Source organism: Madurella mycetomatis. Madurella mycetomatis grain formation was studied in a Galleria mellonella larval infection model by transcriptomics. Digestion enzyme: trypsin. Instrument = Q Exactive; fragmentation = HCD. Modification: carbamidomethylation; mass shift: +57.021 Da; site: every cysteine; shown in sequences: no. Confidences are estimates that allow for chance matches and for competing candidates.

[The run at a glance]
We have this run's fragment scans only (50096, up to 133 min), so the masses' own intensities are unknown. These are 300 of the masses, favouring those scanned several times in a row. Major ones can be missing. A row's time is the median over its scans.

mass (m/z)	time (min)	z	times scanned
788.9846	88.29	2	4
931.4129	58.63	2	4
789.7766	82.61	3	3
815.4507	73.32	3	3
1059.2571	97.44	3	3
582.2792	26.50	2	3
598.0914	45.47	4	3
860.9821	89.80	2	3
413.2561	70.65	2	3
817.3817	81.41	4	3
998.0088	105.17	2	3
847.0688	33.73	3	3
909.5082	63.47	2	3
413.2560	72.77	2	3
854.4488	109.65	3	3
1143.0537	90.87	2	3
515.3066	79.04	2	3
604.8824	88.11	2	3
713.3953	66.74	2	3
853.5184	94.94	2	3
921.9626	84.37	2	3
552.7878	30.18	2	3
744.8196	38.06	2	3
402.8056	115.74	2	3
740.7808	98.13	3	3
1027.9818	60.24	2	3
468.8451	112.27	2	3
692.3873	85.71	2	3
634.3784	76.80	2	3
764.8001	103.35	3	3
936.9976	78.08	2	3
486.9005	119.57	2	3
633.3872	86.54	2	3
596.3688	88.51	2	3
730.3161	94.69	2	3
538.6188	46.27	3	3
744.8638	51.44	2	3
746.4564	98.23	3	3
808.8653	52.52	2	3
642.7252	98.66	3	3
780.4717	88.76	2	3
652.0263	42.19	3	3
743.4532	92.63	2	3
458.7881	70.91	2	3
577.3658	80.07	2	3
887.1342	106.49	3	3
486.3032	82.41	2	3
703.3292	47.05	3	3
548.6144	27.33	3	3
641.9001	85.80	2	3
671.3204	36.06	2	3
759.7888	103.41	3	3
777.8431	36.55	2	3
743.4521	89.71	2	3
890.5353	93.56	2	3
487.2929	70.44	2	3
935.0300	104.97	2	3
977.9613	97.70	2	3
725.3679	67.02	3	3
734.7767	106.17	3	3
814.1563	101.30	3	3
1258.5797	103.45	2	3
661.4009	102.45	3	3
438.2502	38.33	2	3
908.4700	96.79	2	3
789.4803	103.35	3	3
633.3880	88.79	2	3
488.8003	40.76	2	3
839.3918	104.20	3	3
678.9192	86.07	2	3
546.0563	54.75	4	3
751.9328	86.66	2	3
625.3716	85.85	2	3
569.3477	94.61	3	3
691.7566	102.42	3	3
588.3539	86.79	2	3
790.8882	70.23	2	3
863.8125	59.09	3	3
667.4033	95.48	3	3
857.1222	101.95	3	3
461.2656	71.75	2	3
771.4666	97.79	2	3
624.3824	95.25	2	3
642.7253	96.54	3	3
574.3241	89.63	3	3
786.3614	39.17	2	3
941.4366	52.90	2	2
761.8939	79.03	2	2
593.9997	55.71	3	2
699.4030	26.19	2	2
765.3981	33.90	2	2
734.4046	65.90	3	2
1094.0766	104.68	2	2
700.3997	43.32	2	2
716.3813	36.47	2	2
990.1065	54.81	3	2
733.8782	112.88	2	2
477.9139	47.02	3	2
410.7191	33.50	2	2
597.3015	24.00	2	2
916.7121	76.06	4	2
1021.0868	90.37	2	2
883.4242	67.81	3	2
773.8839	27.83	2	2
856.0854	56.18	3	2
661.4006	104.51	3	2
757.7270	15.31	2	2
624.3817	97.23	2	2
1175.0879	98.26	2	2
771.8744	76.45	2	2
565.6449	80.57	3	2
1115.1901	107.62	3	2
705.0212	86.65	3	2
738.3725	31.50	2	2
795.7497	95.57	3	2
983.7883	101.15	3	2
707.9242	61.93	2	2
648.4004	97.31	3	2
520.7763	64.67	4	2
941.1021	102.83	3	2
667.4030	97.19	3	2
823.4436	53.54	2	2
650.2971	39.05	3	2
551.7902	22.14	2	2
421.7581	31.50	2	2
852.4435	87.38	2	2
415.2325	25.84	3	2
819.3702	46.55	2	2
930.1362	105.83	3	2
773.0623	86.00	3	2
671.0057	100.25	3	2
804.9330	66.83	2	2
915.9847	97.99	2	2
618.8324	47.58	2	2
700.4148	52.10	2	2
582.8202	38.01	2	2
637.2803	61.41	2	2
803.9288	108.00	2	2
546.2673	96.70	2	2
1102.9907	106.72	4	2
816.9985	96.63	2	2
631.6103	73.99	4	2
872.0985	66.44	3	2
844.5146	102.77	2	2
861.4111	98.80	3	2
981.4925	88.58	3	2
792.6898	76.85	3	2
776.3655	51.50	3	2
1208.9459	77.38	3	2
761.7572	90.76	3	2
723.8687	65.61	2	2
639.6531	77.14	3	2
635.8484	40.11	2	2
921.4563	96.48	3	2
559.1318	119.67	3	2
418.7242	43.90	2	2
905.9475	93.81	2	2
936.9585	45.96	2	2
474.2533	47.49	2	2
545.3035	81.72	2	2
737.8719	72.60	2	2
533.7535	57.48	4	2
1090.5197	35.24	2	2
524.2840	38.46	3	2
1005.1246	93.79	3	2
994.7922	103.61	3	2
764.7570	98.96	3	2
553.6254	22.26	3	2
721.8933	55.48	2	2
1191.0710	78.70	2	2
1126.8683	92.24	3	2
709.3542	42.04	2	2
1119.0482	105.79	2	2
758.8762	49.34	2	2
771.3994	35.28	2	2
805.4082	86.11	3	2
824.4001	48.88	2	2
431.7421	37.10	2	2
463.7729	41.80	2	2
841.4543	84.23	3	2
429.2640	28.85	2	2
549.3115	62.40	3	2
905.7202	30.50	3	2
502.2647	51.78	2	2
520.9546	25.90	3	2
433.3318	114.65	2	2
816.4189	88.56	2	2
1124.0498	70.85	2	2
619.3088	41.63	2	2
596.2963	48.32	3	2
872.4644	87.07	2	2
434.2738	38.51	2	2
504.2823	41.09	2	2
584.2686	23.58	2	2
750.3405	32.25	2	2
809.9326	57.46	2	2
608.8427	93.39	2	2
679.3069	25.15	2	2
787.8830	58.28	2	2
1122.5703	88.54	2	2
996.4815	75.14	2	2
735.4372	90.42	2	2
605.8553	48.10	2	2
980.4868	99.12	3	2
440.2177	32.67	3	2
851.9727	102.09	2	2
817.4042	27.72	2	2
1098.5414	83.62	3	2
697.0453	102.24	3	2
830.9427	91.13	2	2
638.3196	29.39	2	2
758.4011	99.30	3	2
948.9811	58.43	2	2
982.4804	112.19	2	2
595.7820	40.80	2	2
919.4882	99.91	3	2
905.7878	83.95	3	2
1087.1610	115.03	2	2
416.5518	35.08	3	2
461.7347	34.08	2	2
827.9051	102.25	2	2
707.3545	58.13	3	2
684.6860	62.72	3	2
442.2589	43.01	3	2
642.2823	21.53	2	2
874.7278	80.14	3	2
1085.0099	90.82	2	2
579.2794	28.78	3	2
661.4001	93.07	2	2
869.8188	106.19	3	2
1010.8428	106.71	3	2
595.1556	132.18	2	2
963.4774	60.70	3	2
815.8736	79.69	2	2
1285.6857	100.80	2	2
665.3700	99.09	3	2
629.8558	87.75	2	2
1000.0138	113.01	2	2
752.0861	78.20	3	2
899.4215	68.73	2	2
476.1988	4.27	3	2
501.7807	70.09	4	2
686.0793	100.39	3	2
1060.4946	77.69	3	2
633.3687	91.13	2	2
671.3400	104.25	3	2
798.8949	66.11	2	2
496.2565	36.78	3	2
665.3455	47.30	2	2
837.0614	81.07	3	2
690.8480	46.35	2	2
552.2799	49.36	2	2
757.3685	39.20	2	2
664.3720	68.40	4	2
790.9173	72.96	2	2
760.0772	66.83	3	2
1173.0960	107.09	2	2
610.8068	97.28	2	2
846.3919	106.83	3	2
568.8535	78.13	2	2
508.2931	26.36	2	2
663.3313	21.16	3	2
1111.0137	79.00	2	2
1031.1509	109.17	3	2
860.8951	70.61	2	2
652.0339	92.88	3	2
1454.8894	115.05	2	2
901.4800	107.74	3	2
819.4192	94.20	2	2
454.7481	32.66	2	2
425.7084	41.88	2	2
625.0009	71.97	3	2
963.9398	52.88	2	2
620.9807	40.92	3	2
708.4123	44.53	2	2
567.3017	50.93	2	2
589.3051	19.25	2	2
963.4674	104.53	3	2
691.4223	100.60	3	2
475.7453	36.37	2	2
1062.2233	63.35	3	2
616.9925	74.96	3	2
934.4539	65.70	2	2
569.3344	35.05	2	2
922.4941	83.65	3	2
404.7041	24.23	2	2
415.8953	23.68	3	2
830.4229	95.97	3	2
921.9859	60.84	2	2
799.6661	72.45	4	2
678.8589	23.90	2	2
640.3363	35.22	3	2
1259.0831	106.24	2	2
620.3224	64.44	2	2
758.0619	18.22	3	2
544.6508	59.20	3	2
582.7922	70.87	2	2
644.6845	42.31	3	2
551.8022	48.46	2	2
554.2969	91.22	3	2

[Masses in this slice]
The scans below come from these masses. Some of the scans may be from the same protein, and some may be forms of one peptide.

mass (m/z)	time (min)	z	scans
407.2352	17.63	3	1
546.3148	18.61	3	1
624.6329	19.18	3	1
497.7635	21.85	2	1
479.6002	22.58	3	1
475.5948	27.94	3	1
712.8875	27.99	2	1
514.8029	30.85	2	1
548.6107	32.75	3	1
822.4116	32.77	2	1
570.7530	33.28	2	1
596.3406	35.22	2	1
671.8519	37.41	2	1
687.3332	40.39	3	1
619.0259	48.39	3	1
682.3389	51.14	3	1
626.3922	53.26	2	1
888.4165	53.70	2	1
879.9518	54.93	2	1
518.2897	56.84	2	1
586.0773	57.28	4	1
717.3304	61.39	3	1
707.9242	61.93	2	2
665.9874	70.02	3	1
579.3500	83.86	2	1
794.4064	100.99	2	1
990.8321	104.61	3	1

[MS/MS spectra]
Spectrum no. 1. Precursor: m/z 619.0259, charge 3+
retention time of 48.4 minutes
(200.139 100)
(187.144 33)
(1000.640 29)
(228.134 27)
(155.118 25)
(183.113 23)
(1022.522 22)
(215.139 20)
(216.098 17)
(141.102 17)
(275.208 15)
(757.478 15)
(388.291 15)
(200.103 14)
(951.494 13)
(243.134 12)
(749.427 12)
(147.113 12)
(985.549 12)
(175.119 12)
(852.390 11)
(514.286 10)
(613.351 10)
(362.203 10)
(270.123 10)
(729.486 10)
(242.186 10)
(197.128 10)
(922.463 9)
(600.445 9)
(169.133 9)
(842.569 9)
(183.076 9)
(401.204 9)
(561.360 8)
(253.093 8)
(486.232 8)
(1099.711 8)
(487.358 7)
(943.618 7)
Explained peaks: y1 = 147.113 | y2 = 275.208 | y3 = 388.291 | y4 = 487.358 | y5 = 600.445 | y6 = 729.486 | y7 = 842.569 | y8 = 943.618 | y9 = 1000.640 | y10 = 1099.711 | b2 = 228.134 | a2 = 200.139 | prec-NH3+++ = 613.351 | int TI-CO = 187.144 | int TI-H2O = 197.128 | int AQ = 200.103 | int TI = 215.139 | int NT = 216.098 | int LK = 242.186 | int IE = 243.134 | int GTIE = 401.204
Peptide matches:
#1 NIAQNTNVGTIELVLKK (very strong, 99%)
Source protein: Eukaryotic translation initiation factor 3 subunit A (TIF32, A0A175VX97)

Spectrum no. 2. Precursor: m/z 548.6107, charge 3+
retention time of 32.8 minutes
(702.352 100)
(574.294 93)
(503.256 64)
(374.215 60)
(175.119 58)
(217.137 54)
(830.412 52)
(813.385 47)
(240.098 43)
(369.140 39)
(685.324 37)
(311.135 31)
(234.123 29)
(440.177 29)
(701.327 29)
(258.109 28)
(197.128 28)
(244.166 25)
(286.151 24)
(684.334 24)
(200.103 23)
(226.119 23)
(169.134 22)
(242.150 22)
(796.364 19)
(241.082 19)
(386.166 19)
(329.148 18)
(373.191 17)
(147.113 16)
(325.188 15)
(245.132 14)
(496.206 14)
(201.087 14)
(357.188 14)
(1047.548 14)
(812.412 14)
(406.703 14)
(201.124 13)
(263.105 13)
Explained peaks: y1 = 175.119 | y3 = 374.215 | y4 = 503.256 | y5 = 574.294 | y6 = 702.352 | y7 = 830.412 | b2 = 245.132 | b3 = 373.191 | b6 = 701.327 | y2-NH3 = 286.151 | y3-NH3 = 357.188 | y6-H2O = 684.334 | y6-NH3 = 685.324 | y7-NH3 = 813.385 | y7-H2O++ = 406.703 | a2 = 217.137 | int QA = 200.103 | int AE = 201.087 | int QE-H2O = 240.098 | int LQ = 242.150 | int QE = 258.109 | int EQA-H2O = 311.135 | int EQA = 329.148 | int QEQ = 386.166
Peptide matches:
#1 MLQEQALQQAEAQR (very strong, 99%)
Source protein: Eukaryotic translation initiation factor 3 subunit A (TIF32, A0A175VX97)

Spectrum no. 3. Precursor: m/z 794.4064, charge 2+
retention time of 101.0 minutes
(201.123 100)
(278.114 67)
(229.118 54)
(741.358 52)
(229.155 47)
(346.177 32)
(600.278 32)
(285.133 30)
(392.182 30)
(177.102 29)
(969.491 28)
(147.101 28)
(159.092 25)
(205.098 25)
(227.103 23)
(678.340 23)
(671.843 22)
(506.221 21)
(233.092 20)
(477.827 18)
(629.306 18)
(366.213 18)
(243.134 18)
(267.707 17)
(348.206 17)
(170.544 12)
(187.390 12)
Explained peaks: y2 = 229.155 | y3 = 366.213 | y8 = 969.491 | b2 = 229.118 | b3 = 392.182 | b4 = 506.221 | y11-NH3++ = 671.843 | a2 = 201.123
Peptide matches:
#1 DLYNILEVDFHPL (very strong, 99%)
Source protein: Eukaryotic translation initiation factor 3 subunit A (TIF32, A0A175VX97)

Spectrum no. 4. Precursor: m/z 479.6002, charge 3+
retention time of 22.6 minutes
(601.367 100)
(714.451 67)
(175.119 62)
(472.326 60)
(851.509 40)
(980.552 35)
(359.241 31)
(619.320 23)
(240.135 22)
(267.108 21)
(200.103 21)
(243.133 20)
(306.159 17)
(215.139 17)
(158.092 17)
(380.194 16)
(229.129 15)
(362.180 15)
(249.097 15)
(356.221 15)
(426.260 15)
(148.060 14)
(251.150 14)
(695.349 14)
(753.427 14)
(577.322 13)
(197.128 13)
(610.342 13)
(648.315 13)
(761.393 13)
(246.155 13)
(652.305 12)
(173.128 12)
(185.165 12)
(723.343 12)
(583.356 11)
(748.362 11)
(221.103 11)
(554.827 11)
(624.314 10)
Explained peaks: y1 = 175.119 | y2 = 246.155 | y3 = 359.241 | y4 = 472.326 | y5 = 601.367 | y6 = 714.451 | y7 = 851.509 | y7++ = 426.260 | y8 = 980.552 | y9++ = 554.827 | b3 = 200.103 | b7 = 723.343 | y1-NH3 = 158.092 | y2-NH3 = 229.129 | y5-H2O = 583.356 | y10-H2O++ = 610.342 | a7 = 695.349 | int LE-CO = 215.139 | int LE = 243.133 | int EH-H2O = 249.097 | int HL = 251.150 | int EH = 267.108 | int LEI = 356.221 | int EHL-H2O = 362.180 | int EHL = 380.194
Peptide matches:
#1 AGAEKEHLEILAR (very strong, 99%)
Source protein: Eukaryotic translation initiation factor 3 subunit A (TIF32, A0A175VX97)

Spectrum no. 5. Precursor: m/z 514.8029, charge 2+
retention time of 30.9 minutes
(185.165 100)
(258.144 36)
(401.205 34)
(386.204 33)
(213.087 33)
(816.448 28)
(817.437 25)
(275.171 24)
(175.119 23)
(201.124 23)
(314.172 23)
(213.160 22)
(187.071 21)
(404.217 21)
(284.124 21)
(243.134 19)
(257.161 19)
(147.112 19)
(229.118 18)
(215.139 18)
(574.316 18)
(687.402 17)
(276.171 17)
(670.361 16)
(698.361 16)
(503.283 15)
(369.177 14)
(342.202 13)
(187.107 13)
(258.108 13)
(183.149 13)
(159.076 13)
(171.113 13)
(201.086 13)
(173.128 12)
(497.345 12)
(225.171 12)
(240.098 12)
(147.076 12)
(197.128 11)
Explained peaks: y1 = 147.112 | y2 = 275.171 | y3 = 404.217 | y4 = 503.283 | y5 = 574.316 | y6 = 687.402 | y7 = 816.448 | b2 = 213.160 | b3 = 342.202 | y2-H2O = 257.161 | y2-NH3 = 258.144 | y3-H2O = 386.204 | a2 = 185.165 | int AV = 171.113 | int VE-CO = 201.124 | int EL-CO = 215.139 | int VE = 229.118 | int EQ-H2O = 240.098 | int EL = 243.134 | int EQ = 258.108 | int ELA = 314.172
Peptide matches:
#1 LVELAVEQK (very strong, 99%)
Source protein: Eukaryotic translation initiation factor 3 subunit A (TIF32, A0A175VX97)

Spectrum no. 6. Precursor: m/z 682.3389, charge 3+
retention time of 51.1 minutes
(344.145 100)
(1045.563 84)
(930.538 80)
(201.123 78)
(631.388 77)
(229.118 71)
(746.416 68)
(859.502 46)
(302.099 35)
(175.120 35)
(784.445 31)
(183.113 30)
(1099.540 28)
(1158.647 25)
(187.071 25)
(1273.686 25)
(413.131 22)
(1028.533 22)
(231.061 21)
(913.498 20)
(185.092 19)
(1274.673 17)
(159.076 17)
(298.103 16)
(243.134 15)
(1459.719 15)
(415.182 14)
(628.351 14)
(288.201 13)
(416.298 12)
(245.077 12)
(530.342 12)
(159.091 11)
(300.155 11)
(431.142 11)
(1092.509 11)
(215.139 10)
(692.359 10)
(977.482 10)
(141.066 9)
Explained peaks: y1 = 175.120 | y2 = 288.201 | y3 = 416.298 | y4 = 530.342 | y5 = 631.388 | y6 = 746.416 | y7 = 859.502 | y8 = 930.538 | y9 = 1045.563 | y10 = 1158.647 | b2 = 229.118 | b3 = 344.145 | y9-NH3 = 1028.533 | a2 = 201.123 | int EG-CO = 159.076 | int EG = 187.071 | int LE-CO = 215.139 | int DD = 231.061 | int LE = 243.134 | int ED = 245.077 | int LEG = 300.155 | int GED = 302.099 | int DLEG = 415.182 | int EGED = 431.142
Peptide matches:
#1 LDDLEGEDLDALDTNKIR (very strong, 99%)
Source protein: Eukaryotic translation initiation factor 3 subunit A (TIF32, A0A175VX97)

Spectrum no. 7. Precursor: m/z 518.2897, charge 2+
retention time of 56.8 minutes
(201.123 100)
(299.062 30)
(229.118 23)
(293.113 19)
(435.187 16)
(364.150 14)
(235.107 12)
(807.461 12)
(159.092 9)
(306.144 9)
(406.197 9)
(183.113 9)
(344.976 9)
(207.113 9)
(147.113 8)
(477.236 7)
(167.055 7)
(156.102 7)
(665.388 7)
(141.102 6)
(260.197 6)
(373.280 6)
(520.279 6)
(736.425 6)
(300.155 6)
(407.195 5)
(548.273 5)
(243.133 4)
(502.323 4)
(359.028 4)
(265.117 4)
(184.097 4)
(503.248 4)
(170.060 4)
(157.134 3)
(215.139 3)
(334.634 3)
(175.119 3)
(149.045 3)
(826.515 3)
Explained peaks: y1 = 147.113 | y2 = 260.197 | y3 = 373.280 | y4 = 502.323 | y5 = 665.388 | y6 = 736.425 | y7 = 807.461 | b2 = 229.118 | b3 = 300.155 | a2 = 201.123 | int AY-CO = 207.113 | int EL-CO = 215.139 | int AY = 235.107 | int EL = 243.133 | int YE-CO = 265.117 | int YE = 293.113 | int AAY = 306.144 | int AYE = 364.150 | int YEL = 406.197 | int AAYE = 435.187 | int AYEL = 477.236
Peptide matches:
#1 DLAAYELIK (very strong, 99%)
Source protein: Eukaryotic translation initiation factor 3 subunit A (TIF32, A0A175VX97)

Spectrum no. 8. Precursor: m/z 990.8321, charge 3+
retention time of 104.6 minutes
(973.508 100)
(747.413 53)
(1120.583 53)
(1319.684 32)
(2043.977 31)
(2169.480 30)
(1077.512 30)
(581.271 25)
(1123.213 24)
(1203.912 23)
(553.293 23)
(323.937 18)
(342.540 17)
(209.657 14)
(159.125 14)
Explained peaks: y6 = 747.413 | y8 = 973.508 | y9 = 1120.583 | y11 = 1319.684 | b9 = 1077.512
Peptide matches:
#1 QVYETVDLEFVQSLAQFPEPFQVTR (weak, 60%)
#2 something else (weak, 40%)
Source protein: Eukaryotic translation initiation factor 3 subunit A (TIF32, A0A175VX97), if the peptide is right

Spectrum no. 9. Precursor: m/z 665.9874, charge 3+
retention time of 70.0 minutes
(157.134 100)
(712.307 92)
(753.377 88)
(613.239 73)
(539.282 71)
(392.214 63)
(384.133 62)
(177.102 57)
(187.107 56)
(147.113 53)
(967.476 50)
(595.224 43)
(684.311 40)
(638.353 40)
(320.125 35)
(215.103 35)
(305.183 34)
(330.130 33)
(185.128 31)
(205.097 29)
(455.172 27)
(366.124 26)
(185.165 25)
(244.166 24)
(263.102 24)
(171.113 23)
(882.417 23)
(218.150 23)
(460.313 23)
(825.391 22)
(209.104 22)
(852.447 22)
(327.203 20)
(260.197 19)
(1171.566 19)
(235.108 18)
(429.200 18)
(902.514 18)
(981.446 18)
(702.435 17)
Explained peaks: y1 = 147.113 | y2 = 218.150 | y3 = 305.183 | y4 = 392.214 | y5 = 539.282 | y6 = 638.353 | y7 = 753.377 | y8 = 852.447 | y9 = 967.476 | y11 = 1171.566 | b3 = 384.133 | b4 = 455.172 | b6 = 613.239 | b7 = 712.307 | b8 = 825.391 | b9 = 882.417 | b3-H2O = 366.124 | b6-H2O = 595.224 | a7 = 684.311 | int LG = 171.113 | int GF-CO = 177.102 | int DV-CO = 187.107 | int GF = 205.097 | int HA = 209.104 | int DV = 215.103 | int FS = 235.108 | int FD = 263.102 | int GFD = 320.125 | int GVLG = 327.203 | int DVD = 330.130 | int DVDV = 429.200
Peptide matches:
#1 MDHATGVLGFDVDVFSSAK (very strong, 99%)
Source protein: Eukaryotic translation initiation factor 3 subunit A (TIF32, A0A175VX97)

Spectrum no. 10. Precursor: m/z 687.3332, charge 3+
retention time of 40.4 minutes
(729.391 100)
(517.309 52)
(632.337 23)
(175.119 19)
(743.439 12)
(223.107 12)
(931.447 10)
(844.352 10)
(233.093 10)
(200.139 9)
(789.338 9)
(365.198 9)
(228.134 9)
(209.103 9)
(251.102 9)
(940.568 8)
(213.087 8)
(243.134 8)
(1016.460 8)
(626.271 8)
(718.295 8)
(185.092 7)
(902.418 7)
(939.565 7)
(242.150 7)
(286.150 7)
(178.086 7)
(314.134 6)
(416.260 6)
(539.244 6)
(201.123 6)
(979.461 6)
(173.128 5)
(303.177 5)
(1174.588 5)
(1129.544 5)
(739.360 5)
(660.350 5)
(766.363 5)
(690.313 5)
Explained peaks: y1 = 175.119 | y2 = 303.177 | y3 = 416.260 | y4 = 517.309 | y5 = 632.337 | y6 = 729.391 | y6++ = 365.198 | y8 = 931.447 | b2 = 251.102 | b6 = 718.295 | b7 = 789.338 | b8 = 902.418 | b9 = 1016.460 | b10 = 1129.544 | y2-NH3 = 286.150 | b2-H2O = 233.093 | a2 = 223.107 | int LS-CO = 173.128 | int DP-CO = 185.092 | int IN-CO = 200.139 | int LS = 201.123 | int HA = 209.103 | int DP = 213.087 | int IN = 228.134 | int LQ = 242.150 | int PDT = 314.134
Peptide matches:
#1 YSAQMHAINLSDPDTLQR (very strong, 99%)
Source protein: Eukaryotic translation initiation factor 3 subunit A (TIF32, A0A175VX97)

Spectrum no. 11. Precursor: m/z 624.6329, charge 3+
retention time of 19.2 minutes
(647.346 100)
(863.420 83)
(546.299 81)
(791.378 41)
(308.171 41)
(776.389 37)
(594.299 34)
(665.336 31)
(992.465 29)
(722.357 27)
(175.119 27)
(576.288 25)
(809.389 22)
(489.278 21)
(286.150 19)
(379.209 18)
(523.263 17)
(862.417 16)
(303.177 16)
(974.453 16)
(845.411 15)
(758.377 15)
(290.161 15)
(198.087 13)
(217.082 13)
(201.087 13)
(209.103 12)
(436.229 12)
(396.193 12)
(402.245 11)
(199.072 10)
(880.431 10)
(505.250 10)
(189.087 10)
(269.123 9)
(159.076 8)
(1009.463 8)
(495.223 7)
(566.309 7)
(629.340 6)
Explained peaks: y1 = 175.119 | y2 = 303.177 | y3 = 402.245 | y4 = 489.278 | y5 = 546.299 | y6 = 647.346 | y7 = 776.389 | y8 = 863.420 | y9 = 992.465 | b3 = 308.171 | b4 = 379.209 | b5 = 436.229 | b6 = 523.263 | b7 = 594.299 | b8 = 665.336 | b9 = 722.357 | b10 = 809.389 | b11 = 880.431 | b12 = 1009.463 | y2-NH3 = 286.150 | y6-H2O = 629.340 | y7-H2O = 758.377 | y8-H2O = 845.411 | y9-H2O = 974.453 | b3-H2O = 290.161 | b6-H2O = 505.250 | b7-H2O = 576.288 | b10-H2O = 791.378 | b10-H2O++ = 396.193 | b11-H2O = 862.417 | int SA = 159.076 | int ES-CO = 189.087 | int ES-H2O = 199.072 | int AE = 201.087 | int HA = 209.103 | int ES = 217.082
Peptide matches:
#1 AVHAGSAAGSAESETGSVQR (very strong, 99%)
Source protein: Eukaryotic translation initiation factor 3 subunit A (TIF32, A0A175VX97)

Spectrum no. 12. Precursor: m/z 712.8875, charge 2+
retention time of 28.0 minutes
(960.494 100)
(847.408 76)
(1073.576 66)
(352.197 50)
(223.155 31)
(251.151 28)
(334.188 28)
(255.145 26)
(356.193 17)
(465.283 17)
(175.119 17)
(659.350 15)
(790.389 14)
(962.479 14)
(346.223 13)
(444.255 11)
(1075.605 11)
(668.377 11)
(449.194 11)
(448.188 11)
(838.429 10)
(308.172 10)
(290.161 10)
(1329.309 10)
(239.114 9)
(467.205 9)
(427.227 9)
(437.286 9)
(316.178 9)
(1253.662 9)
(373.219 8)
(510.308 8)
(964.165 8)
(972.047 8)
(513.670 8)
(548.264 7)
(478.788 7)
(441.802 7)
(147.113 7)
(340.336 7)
Explained peaks: y1 = 175.119 | y3 = 373.219 | y4 = 444.255 | y6 = 659.350 | y7 = 790.389 | y8 = 847.408 | y9 = 960.494 | y10 = 1073.576 | b3 = 352.197 | b4 = 465.283 | b8++ = 427.227 | y3-NH3 = 356.193 | b3-H2O = 334.188 | a4 = 437.286 | int HL-CO = 223.155 | int TH = 239.114 | int HL = 251.151
Peptide matches:
#1 LTHLLGMSQAPTR (very strong, 99%)
Source protein: Eukaryotic translation initiation factor 3 subunit A (TIF32, A0A175VX97)

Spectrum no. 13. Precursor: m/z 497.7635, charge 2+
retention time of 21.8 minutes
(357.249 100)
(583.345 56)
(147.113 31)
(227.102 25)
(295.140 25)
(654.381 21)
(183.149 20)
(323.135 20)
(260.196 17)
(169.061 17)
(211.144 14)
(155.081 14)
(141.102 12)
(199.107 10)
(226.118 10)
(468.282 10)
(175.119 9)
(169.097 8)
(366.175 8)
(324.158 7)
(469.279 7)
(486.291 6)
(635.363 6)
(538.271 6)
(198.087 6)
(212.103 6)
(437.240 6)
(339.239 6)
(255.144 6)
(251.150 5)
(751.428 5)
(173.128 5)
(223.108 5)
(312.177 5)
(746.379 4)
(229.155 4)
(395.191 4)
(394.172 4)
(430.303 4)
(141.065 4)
Explained peaks: y1 = 147.113 | y2 = 260.196 | y3 = 357.249 | y4 = 486.291 | y5 = 583.345 | y6 = 654.381 | y7 = 751.428 | y3-H2O = 339.239 | y4-H2O = 468.282 | b2-H2O = 169.061 | b4-H2O = 323.135 | b5-H2O = 394.172 | int PA-CO = 141.102 | int GP = 155.081 | int PA = 169.097 | int PL-CO = 183.149 | int PE-CO = 199.107 | int PL = 211.144 | int GGP = 212.103 | int GPA = 226.118 | int PE = 227.102 | int PEP = 324.158 | int PAPE = 395.191 | int PEPL = 437.240
Peptide matches:
#1 EGGPAPEPLK (very strong, 99%)
Source protein: Eukaryotic translation initiation factor 3 subunit A (TIF32, A0A175VX97)

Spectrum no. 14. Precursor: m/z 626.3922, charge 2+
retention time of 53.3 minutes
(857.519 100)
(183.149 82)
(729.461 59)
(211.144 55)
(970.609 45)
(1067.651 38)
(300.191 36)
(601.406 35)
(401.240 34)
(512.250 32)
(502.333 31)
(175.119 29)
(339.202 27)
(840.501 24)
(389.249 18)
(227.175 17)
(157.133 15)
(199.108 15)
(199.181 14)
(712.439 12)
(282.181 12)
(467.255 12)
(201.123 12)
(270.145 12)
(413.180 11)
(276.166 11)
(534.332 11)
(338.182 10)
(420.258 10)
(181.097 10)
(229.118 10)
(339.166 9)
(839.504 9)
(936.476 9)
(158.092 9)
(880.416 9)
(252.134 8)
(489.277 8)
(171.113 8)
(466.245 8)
Explained peaks: y1 = 175.119 | y2 = 276.166 | y3 = 389.249 | y4 = 502.333 | y5 = 601.406 | y6 = 729.461 | y7 = 857.519 | y8 = 970.609 | y9 = 1067.651 | y9++ = 534.332 | b3 = 282.181 | y1-NH3 = 158.092 | y6-NH3 = 712.439 | y7-H2O = 839.504 | y7-NH3 = 840.501 | y7-H2O++ = 420.258 | a2 = 157.133 | int PL-CO = 183.149 | int IL-CO = 199.181 | int PL = 211.144 | int IL = 227.175 | int PLQ = 339.202
Peptide matches:
#1 IAPLQQVILTR (very strong, 99%)
Source protein: Eukaryotic translation initiation factor 3 subunit A (TIF32, A0A175VX97)

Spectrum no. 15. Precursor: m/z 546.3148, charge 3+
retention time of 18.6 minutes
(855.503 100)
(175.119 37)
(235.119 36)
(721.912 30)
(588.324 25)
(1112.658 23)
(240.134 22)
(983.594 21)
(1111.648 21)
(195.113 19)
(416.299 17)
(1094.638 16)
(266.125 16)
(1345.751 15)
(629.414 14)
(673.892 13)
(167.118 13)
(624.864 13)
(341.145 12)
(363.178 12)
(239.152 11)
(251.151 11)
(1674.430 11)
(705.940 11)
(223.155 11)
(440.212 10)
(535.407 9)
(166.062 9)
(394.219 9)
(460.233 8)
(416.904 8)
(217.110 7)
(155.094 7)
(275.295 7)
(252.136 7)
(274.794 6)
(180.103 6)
Explained peaks: y1 = 175.119 | y3 = 416.299 | y5 = 629.414 | y7 = 855.503 | y8 = 983.594 | y9 = 1111.648 | y10++ = 624.864 | y11 = 1345.751 | y12++ = 721.912 | b2 = 195.113 | y9-NH3 = 1094.638 | a2 = 167.118 | int PH = 235.119 | int HQ = 266.125 | int PEN = 341.145 | int PHQ = 363.178 | int HQK = 394.219 | int PENV = 440.212 | int PPHQ = 460.233 | int PPHQK = 588.324 | y9 iso1 = 1112.658
Peptide matches:
#1 PPPPHQKPENVLKR (very strong, 99%)
Source protein: Eukaryotic translation initiation factor 3 subunit A (TIF32, A0A175VX97)

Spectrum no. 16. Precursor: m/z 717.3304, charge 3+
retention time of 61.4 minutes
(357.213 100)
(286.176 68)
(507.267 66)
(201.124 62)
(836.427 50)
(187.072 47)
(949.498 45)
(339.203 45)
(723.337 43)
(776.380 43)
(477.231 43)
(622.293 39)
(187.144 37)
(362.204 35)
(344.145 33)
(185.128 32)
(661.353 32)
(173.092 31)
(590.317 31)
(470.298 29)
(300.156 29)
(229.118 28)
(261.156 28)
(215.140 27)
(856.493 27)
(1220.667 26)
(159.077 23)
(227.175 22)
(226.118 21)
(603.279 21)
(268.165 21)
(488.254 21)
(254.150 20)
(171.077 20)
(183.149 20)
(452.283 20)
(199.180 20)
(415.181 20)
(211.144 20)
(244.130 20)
Explained peaks: y2 = 261.156 | y3 = 362.204 | y4 = 477.231 | y5 = 590.317 | y6 = 661.353 | y7 = 776.380 | b4 = 488.254 | b5 = 603.279 | y2-NH3 = 244.130 | y3-NH3++ = 173.092 | int LEG = 300.156 | int LDD = 344.145 | int KLD = 357.213 | int DLEG = 415.181
Peptide matches:
#1 DMKLDDLEGEDLDALDTNK (strong, 90%)
Source protein: Eukaryotic translation initiation factor 3 subunit A (TIF32, A0A175VX97)

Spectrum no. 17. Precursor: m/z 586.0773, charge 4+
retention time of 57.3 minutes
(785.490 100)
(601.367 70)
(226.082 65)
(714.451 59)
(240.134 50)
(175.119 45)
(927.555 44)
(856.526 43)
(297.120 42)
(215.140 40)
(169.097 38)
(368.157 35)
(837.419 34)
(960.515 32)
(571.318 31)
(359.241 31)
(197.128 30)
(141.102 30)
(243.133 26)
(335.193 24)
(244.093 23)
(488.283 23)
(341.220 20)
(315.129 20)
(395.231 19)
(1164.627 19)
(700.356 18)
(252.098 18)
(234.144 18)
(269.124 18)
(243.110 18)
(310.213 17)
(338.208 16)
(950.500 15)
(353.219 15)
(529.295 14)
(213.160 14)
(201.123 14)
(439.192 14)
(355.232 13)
Explained peaks: y2 = 234.144 | y3 = 335.193 | y5 = 571.318 | y6 = 700.356 | y7 = 837.419 | y8 = 950.500 | y10 = 1164.627 | b2 = 243.133 | b3-H2O = 338.208 | b4-H2O = 395.231 | a2 = 215.140 | int APA = 240.134 | int PAAL = 353.219
Peptide matches:
#1 ELIGVNQAPAALTLLHEHVTSK (strong, 90%)
Source protein: Eukaryotic translation initiation factor 3 subunit A (TIF32, A0A175VX97)

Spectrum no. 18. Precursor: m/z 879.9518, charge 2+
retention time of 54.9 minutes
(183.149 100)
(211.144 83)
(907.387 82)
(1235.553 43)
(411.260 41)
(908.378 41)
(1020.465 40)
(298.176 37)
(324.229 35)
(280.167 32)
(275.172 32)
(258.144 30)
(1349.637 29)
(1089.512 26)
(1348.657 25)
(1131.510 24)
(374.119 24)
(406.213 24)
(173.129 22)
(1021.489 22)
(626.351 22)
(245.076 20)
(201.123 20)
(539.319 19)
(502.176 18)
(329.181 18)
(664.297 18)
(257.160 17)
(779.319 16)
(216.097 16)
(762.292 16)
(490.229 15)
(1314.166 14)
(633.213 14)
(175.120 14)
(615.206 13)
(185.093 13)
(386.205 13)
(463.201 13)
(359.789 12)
Explained peaks: y2 = 275.172 | y3 = 406.213 | y5 = 664.297 | y6 = 779.319 | y8 = 907.387 | y9 = 1020.465 | y11 = 1235.553 | b2 = 201.123 | b3 = 298.176 | b4 = 411.260 | y2-H2O = 257.160 | y2-NH3 = 258.144 | y6-NH3 = 762.292 | b3-H2O = 280.167 | a2 = 173.129 | int PI-CO = 183.149 | int SP = 185.093 | int PI = 211.144 | int SQ = 216.097 | int DE = 245.076 | int PIL = 324.229 | int LSQ = 329.181 | int DEE = 374.119 | int SQIG = 386.205 | int PILSQ = 539.319
Peptide matches:
#1 ISPILSQIGADEEMQK (very strong, 99%)
Source protein: Eukaryotic translation initiation factor 3 subunit A (TIF32, A0A175VX97)

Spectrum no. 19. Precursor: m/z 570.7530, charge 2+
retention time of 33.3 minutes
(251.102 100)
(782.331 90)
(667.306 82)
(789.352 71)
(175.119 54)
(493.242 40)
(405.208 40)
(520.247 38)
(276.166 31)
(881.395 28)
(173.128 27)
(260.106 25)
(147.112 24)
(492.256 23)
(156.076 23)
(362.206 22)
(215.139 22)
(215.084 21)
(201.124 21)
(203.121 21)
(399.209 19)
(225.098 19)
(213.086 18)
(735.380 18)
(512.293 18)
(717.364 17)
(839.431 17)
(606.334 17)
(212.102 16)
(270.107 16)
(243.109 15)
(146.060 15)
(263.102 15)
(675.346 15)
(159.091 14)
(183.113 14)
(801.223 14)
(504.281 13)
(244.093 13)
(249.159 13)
Explained peaks: y1 = 175.119 | y2 = 276.166 | y3 = 405.208 | y5 = 667.306 | y6 = 782.331 | y7 = 881.395 | b3 = 260.106
Peptide matches:
#1 GAMVDFDETR (very strong, 99%)
Source protein: Eukaryotic translation initiation factor 3 subunit A (TIF32, A0A175VX97)

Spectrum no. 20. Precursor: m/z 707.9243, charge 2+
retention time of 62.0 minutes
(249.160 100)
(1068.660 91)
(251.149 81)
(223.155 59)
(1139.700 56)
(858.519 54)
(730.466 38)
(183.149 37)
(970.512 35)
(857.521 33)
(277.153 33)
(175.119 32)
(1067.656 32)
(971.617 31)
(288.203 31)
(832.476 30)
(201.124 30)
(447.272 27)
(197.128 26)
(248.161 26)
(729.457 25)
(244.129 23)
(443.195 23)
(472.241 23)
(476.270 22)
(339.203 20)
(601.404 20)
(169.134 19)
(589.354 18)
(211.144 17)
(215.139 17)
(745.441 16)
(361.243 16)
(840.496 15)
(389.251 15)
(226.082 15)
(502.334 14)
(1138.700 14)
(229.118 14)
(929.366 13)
Relative to scan 14, the neutral mass is about 163.06 Da heavier. Recurring here: scan 14's y1, y3, y4, y5, y6, y7 and y9.
Explained peaks: y1 = 175.119 | y3 = 389.251 | y4 = 502.334 | y5 = 601.404 | y6 = 729.457 | y7 = 857.521 | y9 = 1067.656 | y10 = 1138.700 | b2 = 277.153 | y7-NH3 = 840.496 | a2 = 249.160 | int PLQ = 339.203
Peptide matches:
#1 YIAPLQQVILTR (very strong, 99%)
Source protein: Eukaryotic translation initiation factor 3 subunit A (TIF32, A0A175VX97)
Probable second peptide in the scan: HLPVMDENQDISGVLDITK (3+), giving y2 = 248.161 | b2 = 251.149 | y3 = 361.243 | b4 = 447.272 | y4 = 476.270 | y5 = 589.354 | y7 = 745.441 | y8 = 832.476

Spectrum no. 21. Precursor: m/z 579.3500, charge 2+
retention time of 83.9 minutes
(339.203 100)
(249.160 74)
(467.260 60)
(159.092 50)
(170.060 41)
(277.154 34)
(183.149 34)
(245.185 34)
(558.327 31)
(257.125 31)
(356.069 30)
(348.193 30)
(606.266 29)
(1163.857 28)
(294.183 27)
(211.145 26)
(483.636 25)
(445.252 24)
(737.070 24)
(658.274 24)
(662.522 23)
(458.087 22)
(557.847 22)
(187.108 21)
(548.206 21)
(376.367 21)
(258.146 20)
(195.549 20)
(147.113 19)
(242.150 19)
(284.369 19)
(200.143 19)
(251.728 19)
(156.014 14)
Explained peaks: y2 = 245.185 | b2 = 277.154 | b3 = 348.193 | b5 = 558.327 | a2 = 249.160 | int PLQ = 339.203 | int PLQQ = 467.260
Peptide matches:
#1 YIAPLQQVIL (very strong, 99%)
Source protein: Eukaryotic translation initiation factor 3 subunit A (TIF32, A0A175VX97)

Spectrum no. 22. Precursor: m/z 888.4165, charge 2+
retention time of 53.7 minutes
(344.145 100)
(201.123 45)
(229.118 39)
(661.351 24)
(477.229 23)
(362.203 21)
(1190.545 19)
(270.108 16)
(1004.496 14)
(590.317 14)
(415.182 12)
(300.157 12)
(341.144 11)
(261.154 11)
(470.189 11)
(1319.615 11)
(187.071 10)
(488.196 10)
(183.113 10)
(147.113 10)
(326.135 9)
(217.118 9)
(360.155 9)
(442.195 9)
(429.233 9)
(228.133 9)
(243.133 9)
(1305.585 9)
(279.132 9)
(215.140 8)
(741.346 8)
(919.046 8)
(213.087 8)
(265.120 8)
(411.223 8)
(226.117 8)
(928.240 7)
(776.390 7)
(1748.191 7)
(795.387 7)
Relative to scan 6, the neutral mass is about 269.18 Da lighter. Recurring here: that scan's b2 and b3. Moved by the same mass: scan 6's y5 to 362.203 (y3 here), y6 to 477.229 (y4 here), y7 to 590.317 (y5 here), y8 to 661.351 (y6 here), y9 to 776.390 (y7 here).
Explained peaks: y1 = 147.113 | y2 = 261.154 | y3 = 362.203 | y4 = 477.229 | y5 = 590.317 | y6 = 661.351 | y7 = 776.390 | y9 = 1004.496 | y11 = 1190.545 | y12 = 1319.615 | b2 = 229.118 | b3 = 344.145 | b3-H2O = 326.135 | a2 = 201.123 | int EG = 187.071 | int LE-CO = 215.140 | int LE = 243.133 | int LEG = 300.157 | int DLEG = 415.182
Peptide matches:
#1 LDDLEGEDLDALDTNK (very strong, 99%)
Source protein: Eukaryotic translation initiation factor 3 subunit A (TIF32, A0A175VX97)

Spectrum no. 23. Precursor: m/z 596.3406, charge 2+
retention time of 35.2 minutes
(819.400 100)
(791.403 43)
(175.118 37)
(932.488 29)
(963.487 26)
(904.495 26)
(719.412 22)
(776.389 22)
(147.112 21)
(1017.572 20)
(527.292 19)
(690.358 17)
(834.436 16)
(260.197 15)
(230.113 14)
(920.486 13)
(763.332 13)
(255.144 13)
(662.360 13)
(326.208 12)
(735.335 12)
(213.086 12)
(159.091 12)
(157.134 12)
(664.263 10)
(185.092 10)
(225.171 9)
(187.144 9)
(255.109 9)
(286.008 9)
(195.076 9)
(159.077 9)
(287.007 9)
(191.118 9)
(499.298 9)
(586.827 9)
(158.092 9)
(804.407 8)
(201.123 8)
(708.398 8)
Explained peaks: y1 = 147.112 | y2 = 260.197 | b5 = 527.292 | b6 = 690.358 | b7 = 819.400 | b8 = 932.488 | y9-H2O = 1017.572 | b2-NH3 = 255.109 | b5-H2O++ = 255.144 | a5 = 499.298 | a6 = 662.360 | a7 = 791.403 | a8 = 904.495
Peptide matches:
#1 RDLAAYELIK (very strong, 99%)
Source protein: Eukaryotic translation initiation factor 3 subunit A (TIF32, A0A175VX97)

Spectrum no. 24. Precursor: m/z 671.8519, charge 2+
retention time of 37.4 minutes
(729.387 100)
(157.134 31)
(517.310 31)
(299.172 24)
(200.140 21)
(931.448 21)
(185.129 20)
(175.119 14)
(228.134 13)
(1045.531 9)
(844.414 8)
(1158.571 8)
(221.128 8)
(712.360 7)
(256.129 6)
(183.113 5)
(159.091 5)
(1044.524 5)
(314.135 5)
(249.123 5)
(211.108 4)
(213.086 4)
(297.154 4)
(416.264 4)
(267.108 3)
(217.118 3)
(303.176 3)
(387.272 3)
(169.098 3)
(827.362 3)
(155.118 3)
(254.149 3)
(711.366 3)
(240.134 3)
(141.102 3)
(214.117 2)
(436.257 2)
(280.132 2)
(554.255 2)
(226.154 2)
Relative to scan 10, the neutral mass is about 717.29 Da lighter. Recurring here: scan 10's y1, y2, y3, y4, y6 and y8. Moved by the same mass: that scan's b8 to 185.129 (b2 here), b9 to 299.172 (b3 here).
Explained peaks: y1 = 175.119 | y2 = 303.176 | y3 = 416.264 | y4 = 517.310 | y6 = 729.387 | y7 = 844.414 | y8 = 931.448 | y9 = 1044.524 | y10 = 1158.571 | b2 = 185.129 | b3 = 299.172 | b7 = 711.366 | y6-NH3 = 712.360 | a2 = 157.134 | int IN-CO = 200.140 | int DP = 213.086 | int IN = 228.134 | int PDT = 314.135
Peptide matches:
#1 AINLSDPDTLQR (very strong, 99%)
Source protein: Eukaryotic translation initiation factor 3 subunit A (TIF32, A0A175VX97)

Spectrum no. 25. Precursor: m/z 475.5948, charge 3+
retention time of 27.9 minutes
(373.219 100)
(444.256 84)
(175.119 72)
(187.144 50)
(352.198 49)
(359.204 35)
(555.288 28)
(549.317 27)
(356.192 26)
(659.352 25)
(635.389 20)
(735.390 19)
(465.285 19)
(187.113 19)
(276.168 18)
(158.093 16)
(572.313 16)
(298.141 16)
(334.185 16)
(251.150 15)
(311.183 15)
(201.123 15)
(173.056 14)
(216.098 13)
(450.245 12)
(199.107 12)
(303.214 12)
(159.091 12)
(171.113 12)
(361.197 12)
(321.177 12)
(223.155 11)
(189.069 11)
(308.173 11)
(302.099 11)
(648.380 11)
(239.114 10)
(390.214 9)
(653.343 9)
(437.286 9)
Same neutral mass as scan 12, in a different charge state and at about the same time. Shared peaks include that scan's b3, b4, y1, y3, y4 and y6.
Explained peaks: y1 = 175.119 | y2 = 276.168 | y3 = 373.219 | y3++ = 187.113 | y4 = 444.256 | y5 = 572.313 | y6 = 659.352 | b3 = 352.198 | b4 = 465.285 | b6 = 635.389 | y1-NH3 = 158.093 | y3-NH3 = 356.192 | y5-NH3 = 555.288 | y6-H2O++ = 321.177 | b3-H2O = 334.185 | a2 = 187.144 | a4 = 437.286 | int LG = 171.113 | int GM = 189.069 | int PT = 199.107 | int SQ = 216.098 | int HL-CO = 223.155 | int TH = 239.114 | int HL = 251.150
Peptide matches:
#1 LTHLLGMSQAPTR (very strong, 99%)
Source protein: Eukaryotic translation initiation factor 3 subunit A (TIF32, A0A175VX97)

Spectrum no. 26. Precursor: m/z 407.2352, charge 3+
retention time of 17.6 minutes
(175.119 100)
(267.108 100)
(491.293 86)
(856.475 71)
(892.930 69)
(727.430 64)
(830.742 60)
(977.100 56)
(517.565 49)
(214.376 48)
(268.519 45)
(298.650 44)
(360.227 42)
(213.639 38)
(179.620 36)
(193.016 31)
Explained peaks: y1 = 175.119 | y4 = 491.293 | y6 = 727.430 | y7 = 856.475
Peptide matches:
#1 LLHEHVTSKR (strong, 90%)
Source protein: Eukaryotic translation initiation factor 3 subunit A (TIF32, A0A175VX97)

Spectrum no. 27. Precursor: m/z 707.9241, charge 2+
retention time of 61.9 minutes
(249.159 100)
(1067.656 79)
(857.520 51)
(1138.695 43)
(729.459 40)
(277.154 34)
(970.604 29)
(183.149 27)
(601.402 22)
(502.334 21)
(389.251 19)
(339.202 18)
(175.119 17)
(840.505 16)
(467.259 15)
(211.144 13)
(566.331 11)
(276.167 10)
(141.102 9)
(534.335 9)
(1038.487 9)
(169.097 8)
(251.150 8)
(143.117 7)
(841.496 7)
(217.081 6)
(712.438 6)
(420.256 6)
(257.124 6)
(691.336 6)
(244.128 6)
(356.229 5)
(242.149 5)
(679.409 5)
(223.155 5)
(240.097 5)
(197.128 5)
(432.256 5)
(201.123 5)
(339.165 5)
Same precursor as scan 20 and at about the same time. Recurring here: that scan's y1, y3, y4, y5, y6, y7, y9 and y10.
Explained peaks: y1 = 175.119 | y2 = 276.167 | y3 = 389.251 | y4 = 502.334 | y5 = 601.402 | y6 = 729.459 | y7 = 857.520 | y8 = 970.604 | y9 = 1067.656 | y9++ = 534.335 | y10 = 1138.695 | b2 = 277.154 | y6-NH3 = 712.438 | y6-H2O++ = 356.229 | y7-H2O++ = 420.256 | a2 = 249.159 | int AP-CO = 141.102 | int AP = 169.097 | int PL-CO = 183.149 | int PL = 211.144 | int LQ = 242.149 | int QQ = 257.124 | int PLQ = 339.202 | int PLQQ = 467.259 | int PLQQV = 566.331 | int PLQQVI = 679.409
Peptide matches:
#1 YIAPLQQVILTR (very strong, 99%)
Source protein: Eukaryotic translation initiation factor 3 subunit A (TIF32, A0A175VX97)

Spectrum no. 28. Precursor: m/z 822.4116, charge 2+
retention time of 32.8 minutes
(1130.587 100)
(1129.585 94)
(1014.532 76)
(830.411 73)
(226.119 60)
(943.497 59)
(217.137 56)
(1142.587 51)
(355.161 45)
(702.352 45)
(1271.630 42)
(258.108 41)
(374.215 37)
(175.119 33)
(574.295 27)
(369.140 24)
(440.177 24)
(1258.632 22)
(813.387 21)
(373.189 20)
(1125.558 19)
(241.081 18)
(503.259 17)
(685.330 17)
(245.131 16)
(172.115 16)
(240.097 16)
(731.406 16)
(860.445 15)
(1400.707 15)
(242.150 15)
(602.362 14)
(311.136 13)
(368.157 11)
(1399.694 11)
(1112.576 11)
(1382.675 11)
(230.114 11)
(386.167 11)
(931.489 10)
The same neutral mass as scan 2, in a different charge state and at about the same time. Shared peaks include scan 2's b2, b3, y1, y3, y4, y5, y6 and y7.
Explained peaks: y1 = 175.119 | y3 = 374.215 | y4 = 503.259 | y5 = 574.295 | y6 = 702.352 | y7 = 830.411 | y8 = 943.497 | y9 = 1014.532 | y10 = 1142.587 | y11 = 1271.630 | y12 = 1399.694 | b2 = 245.131 | b3 = 373.189 | y6-NH3 = 685.330 | y7-NH3 = 813.387 | y10-NH3 = 1125.558 | y12-NH3 = 1382.675 | a2 = 217.137 | int QE-CO = 230.114 | int QE-H2O = 240.097 | int LQ = 242.150 | int QE = 258.108 | int QEQ-H2O = 368.157 | int QEQ = 386.167 | y12 iso1 = 1400.707
Peptide matches:
#1 MLQEQALQQAEAQR (very strong, 99%)
Source protein: Eukaryotic translation initiation factor 3 subunit A (TIF32, A0A175VX97)
Probable second peptide in the scan: GTPQEPTAEEVSQLR (2+), giving y5 = 602.362 | y6 = 731.406 | y7 = 860.445 | y8 = 931.489 | y10 = 1129.585 | y11 = 1258.632

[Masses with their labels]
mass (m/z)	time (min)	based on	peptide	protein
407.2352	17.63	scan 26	LLHEHVTSKR	TIF32
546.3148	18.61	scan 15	PPPPHQKPENVLKR	TIF32
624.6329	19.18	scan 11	AVHAGSAAGSAESETGSVQR	TIF32
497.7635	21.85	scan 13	EGGPAPEPLK	TIF32
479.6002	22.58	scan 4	AGAEKEHLEILAR	TIF32
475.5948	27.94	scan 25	LTHLLGMSQAPTR	TIF32
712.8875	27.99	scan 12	LTHLLGMSQAPTR	TIF32
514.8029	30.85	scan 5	LVELAVEQK	TIF32
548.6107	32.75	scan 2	MLQEQALQQAEAQR	TIF32
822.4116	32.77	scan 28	MLQEQALQQAEAQR	TIF32
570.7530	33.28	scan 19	GAMVDFDETR	TIF32
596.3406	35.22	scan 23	RDLAAYELIK	TIF32
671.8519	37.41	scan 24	AINLSDPDTLQR	TIF32
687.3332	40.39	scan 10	YSAQMHAINLSDPDTLQR	TIF32
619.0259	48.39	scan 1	NIAQNTNVGTIELVLKK	TIF32
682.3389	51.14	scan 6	LDDLEGEDLDALDTNKIR	TIF32
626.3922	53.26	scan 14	IAPLQQVILTR	TIF32
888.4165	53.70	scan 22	LDDLEGEDLDALDTNK	TIF32
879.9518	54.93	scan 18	ISPILSQIGADEEMQK	TIF32
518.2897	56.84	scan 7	DLAAYELIK	TIF32
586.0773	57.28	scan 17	ELIGVNQAPAALTLLHEHVTSK	TIF32
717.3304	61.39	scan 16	DMKLDDLEGEDLDALDTNK	TIF32
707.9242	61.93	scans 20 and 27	YIAPLQQVILTR	TIF32
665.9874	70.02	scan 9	MDHATGVLGFDVDVFSSAK	TIF32
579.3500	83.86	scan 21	YIAPLQQVIL	TIF32
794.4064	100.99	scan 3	DLYNILEVDFHPL	TIF32
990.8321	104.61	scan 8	QVYETVDLEFVQSLAQFPEPFQVTR (uncertain)	TIF32, if the peptide is right

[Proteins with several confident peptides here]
- Scans 1, 2, 3, 4, 5, 6, 7, 9, 10, 11, 12, 13, 14, 15, 16, 17, 18, 19, 20, 21, 22, 23, 24, 25, 26, 27 and 28: 24 peptides of Eukaryotic translation initiation factor 3 subunit A (TIF32, A0A175VX97). These scans cover residues 31-44, 47-69, 85-93, 107-123, 251-268, 392-401, 408-420, 442-454, 460-487, 538-576, 624-636, 663-676, 707-727, 777-786 and 1066-1075 of its 1095 residues. Scan 8 may belong here too.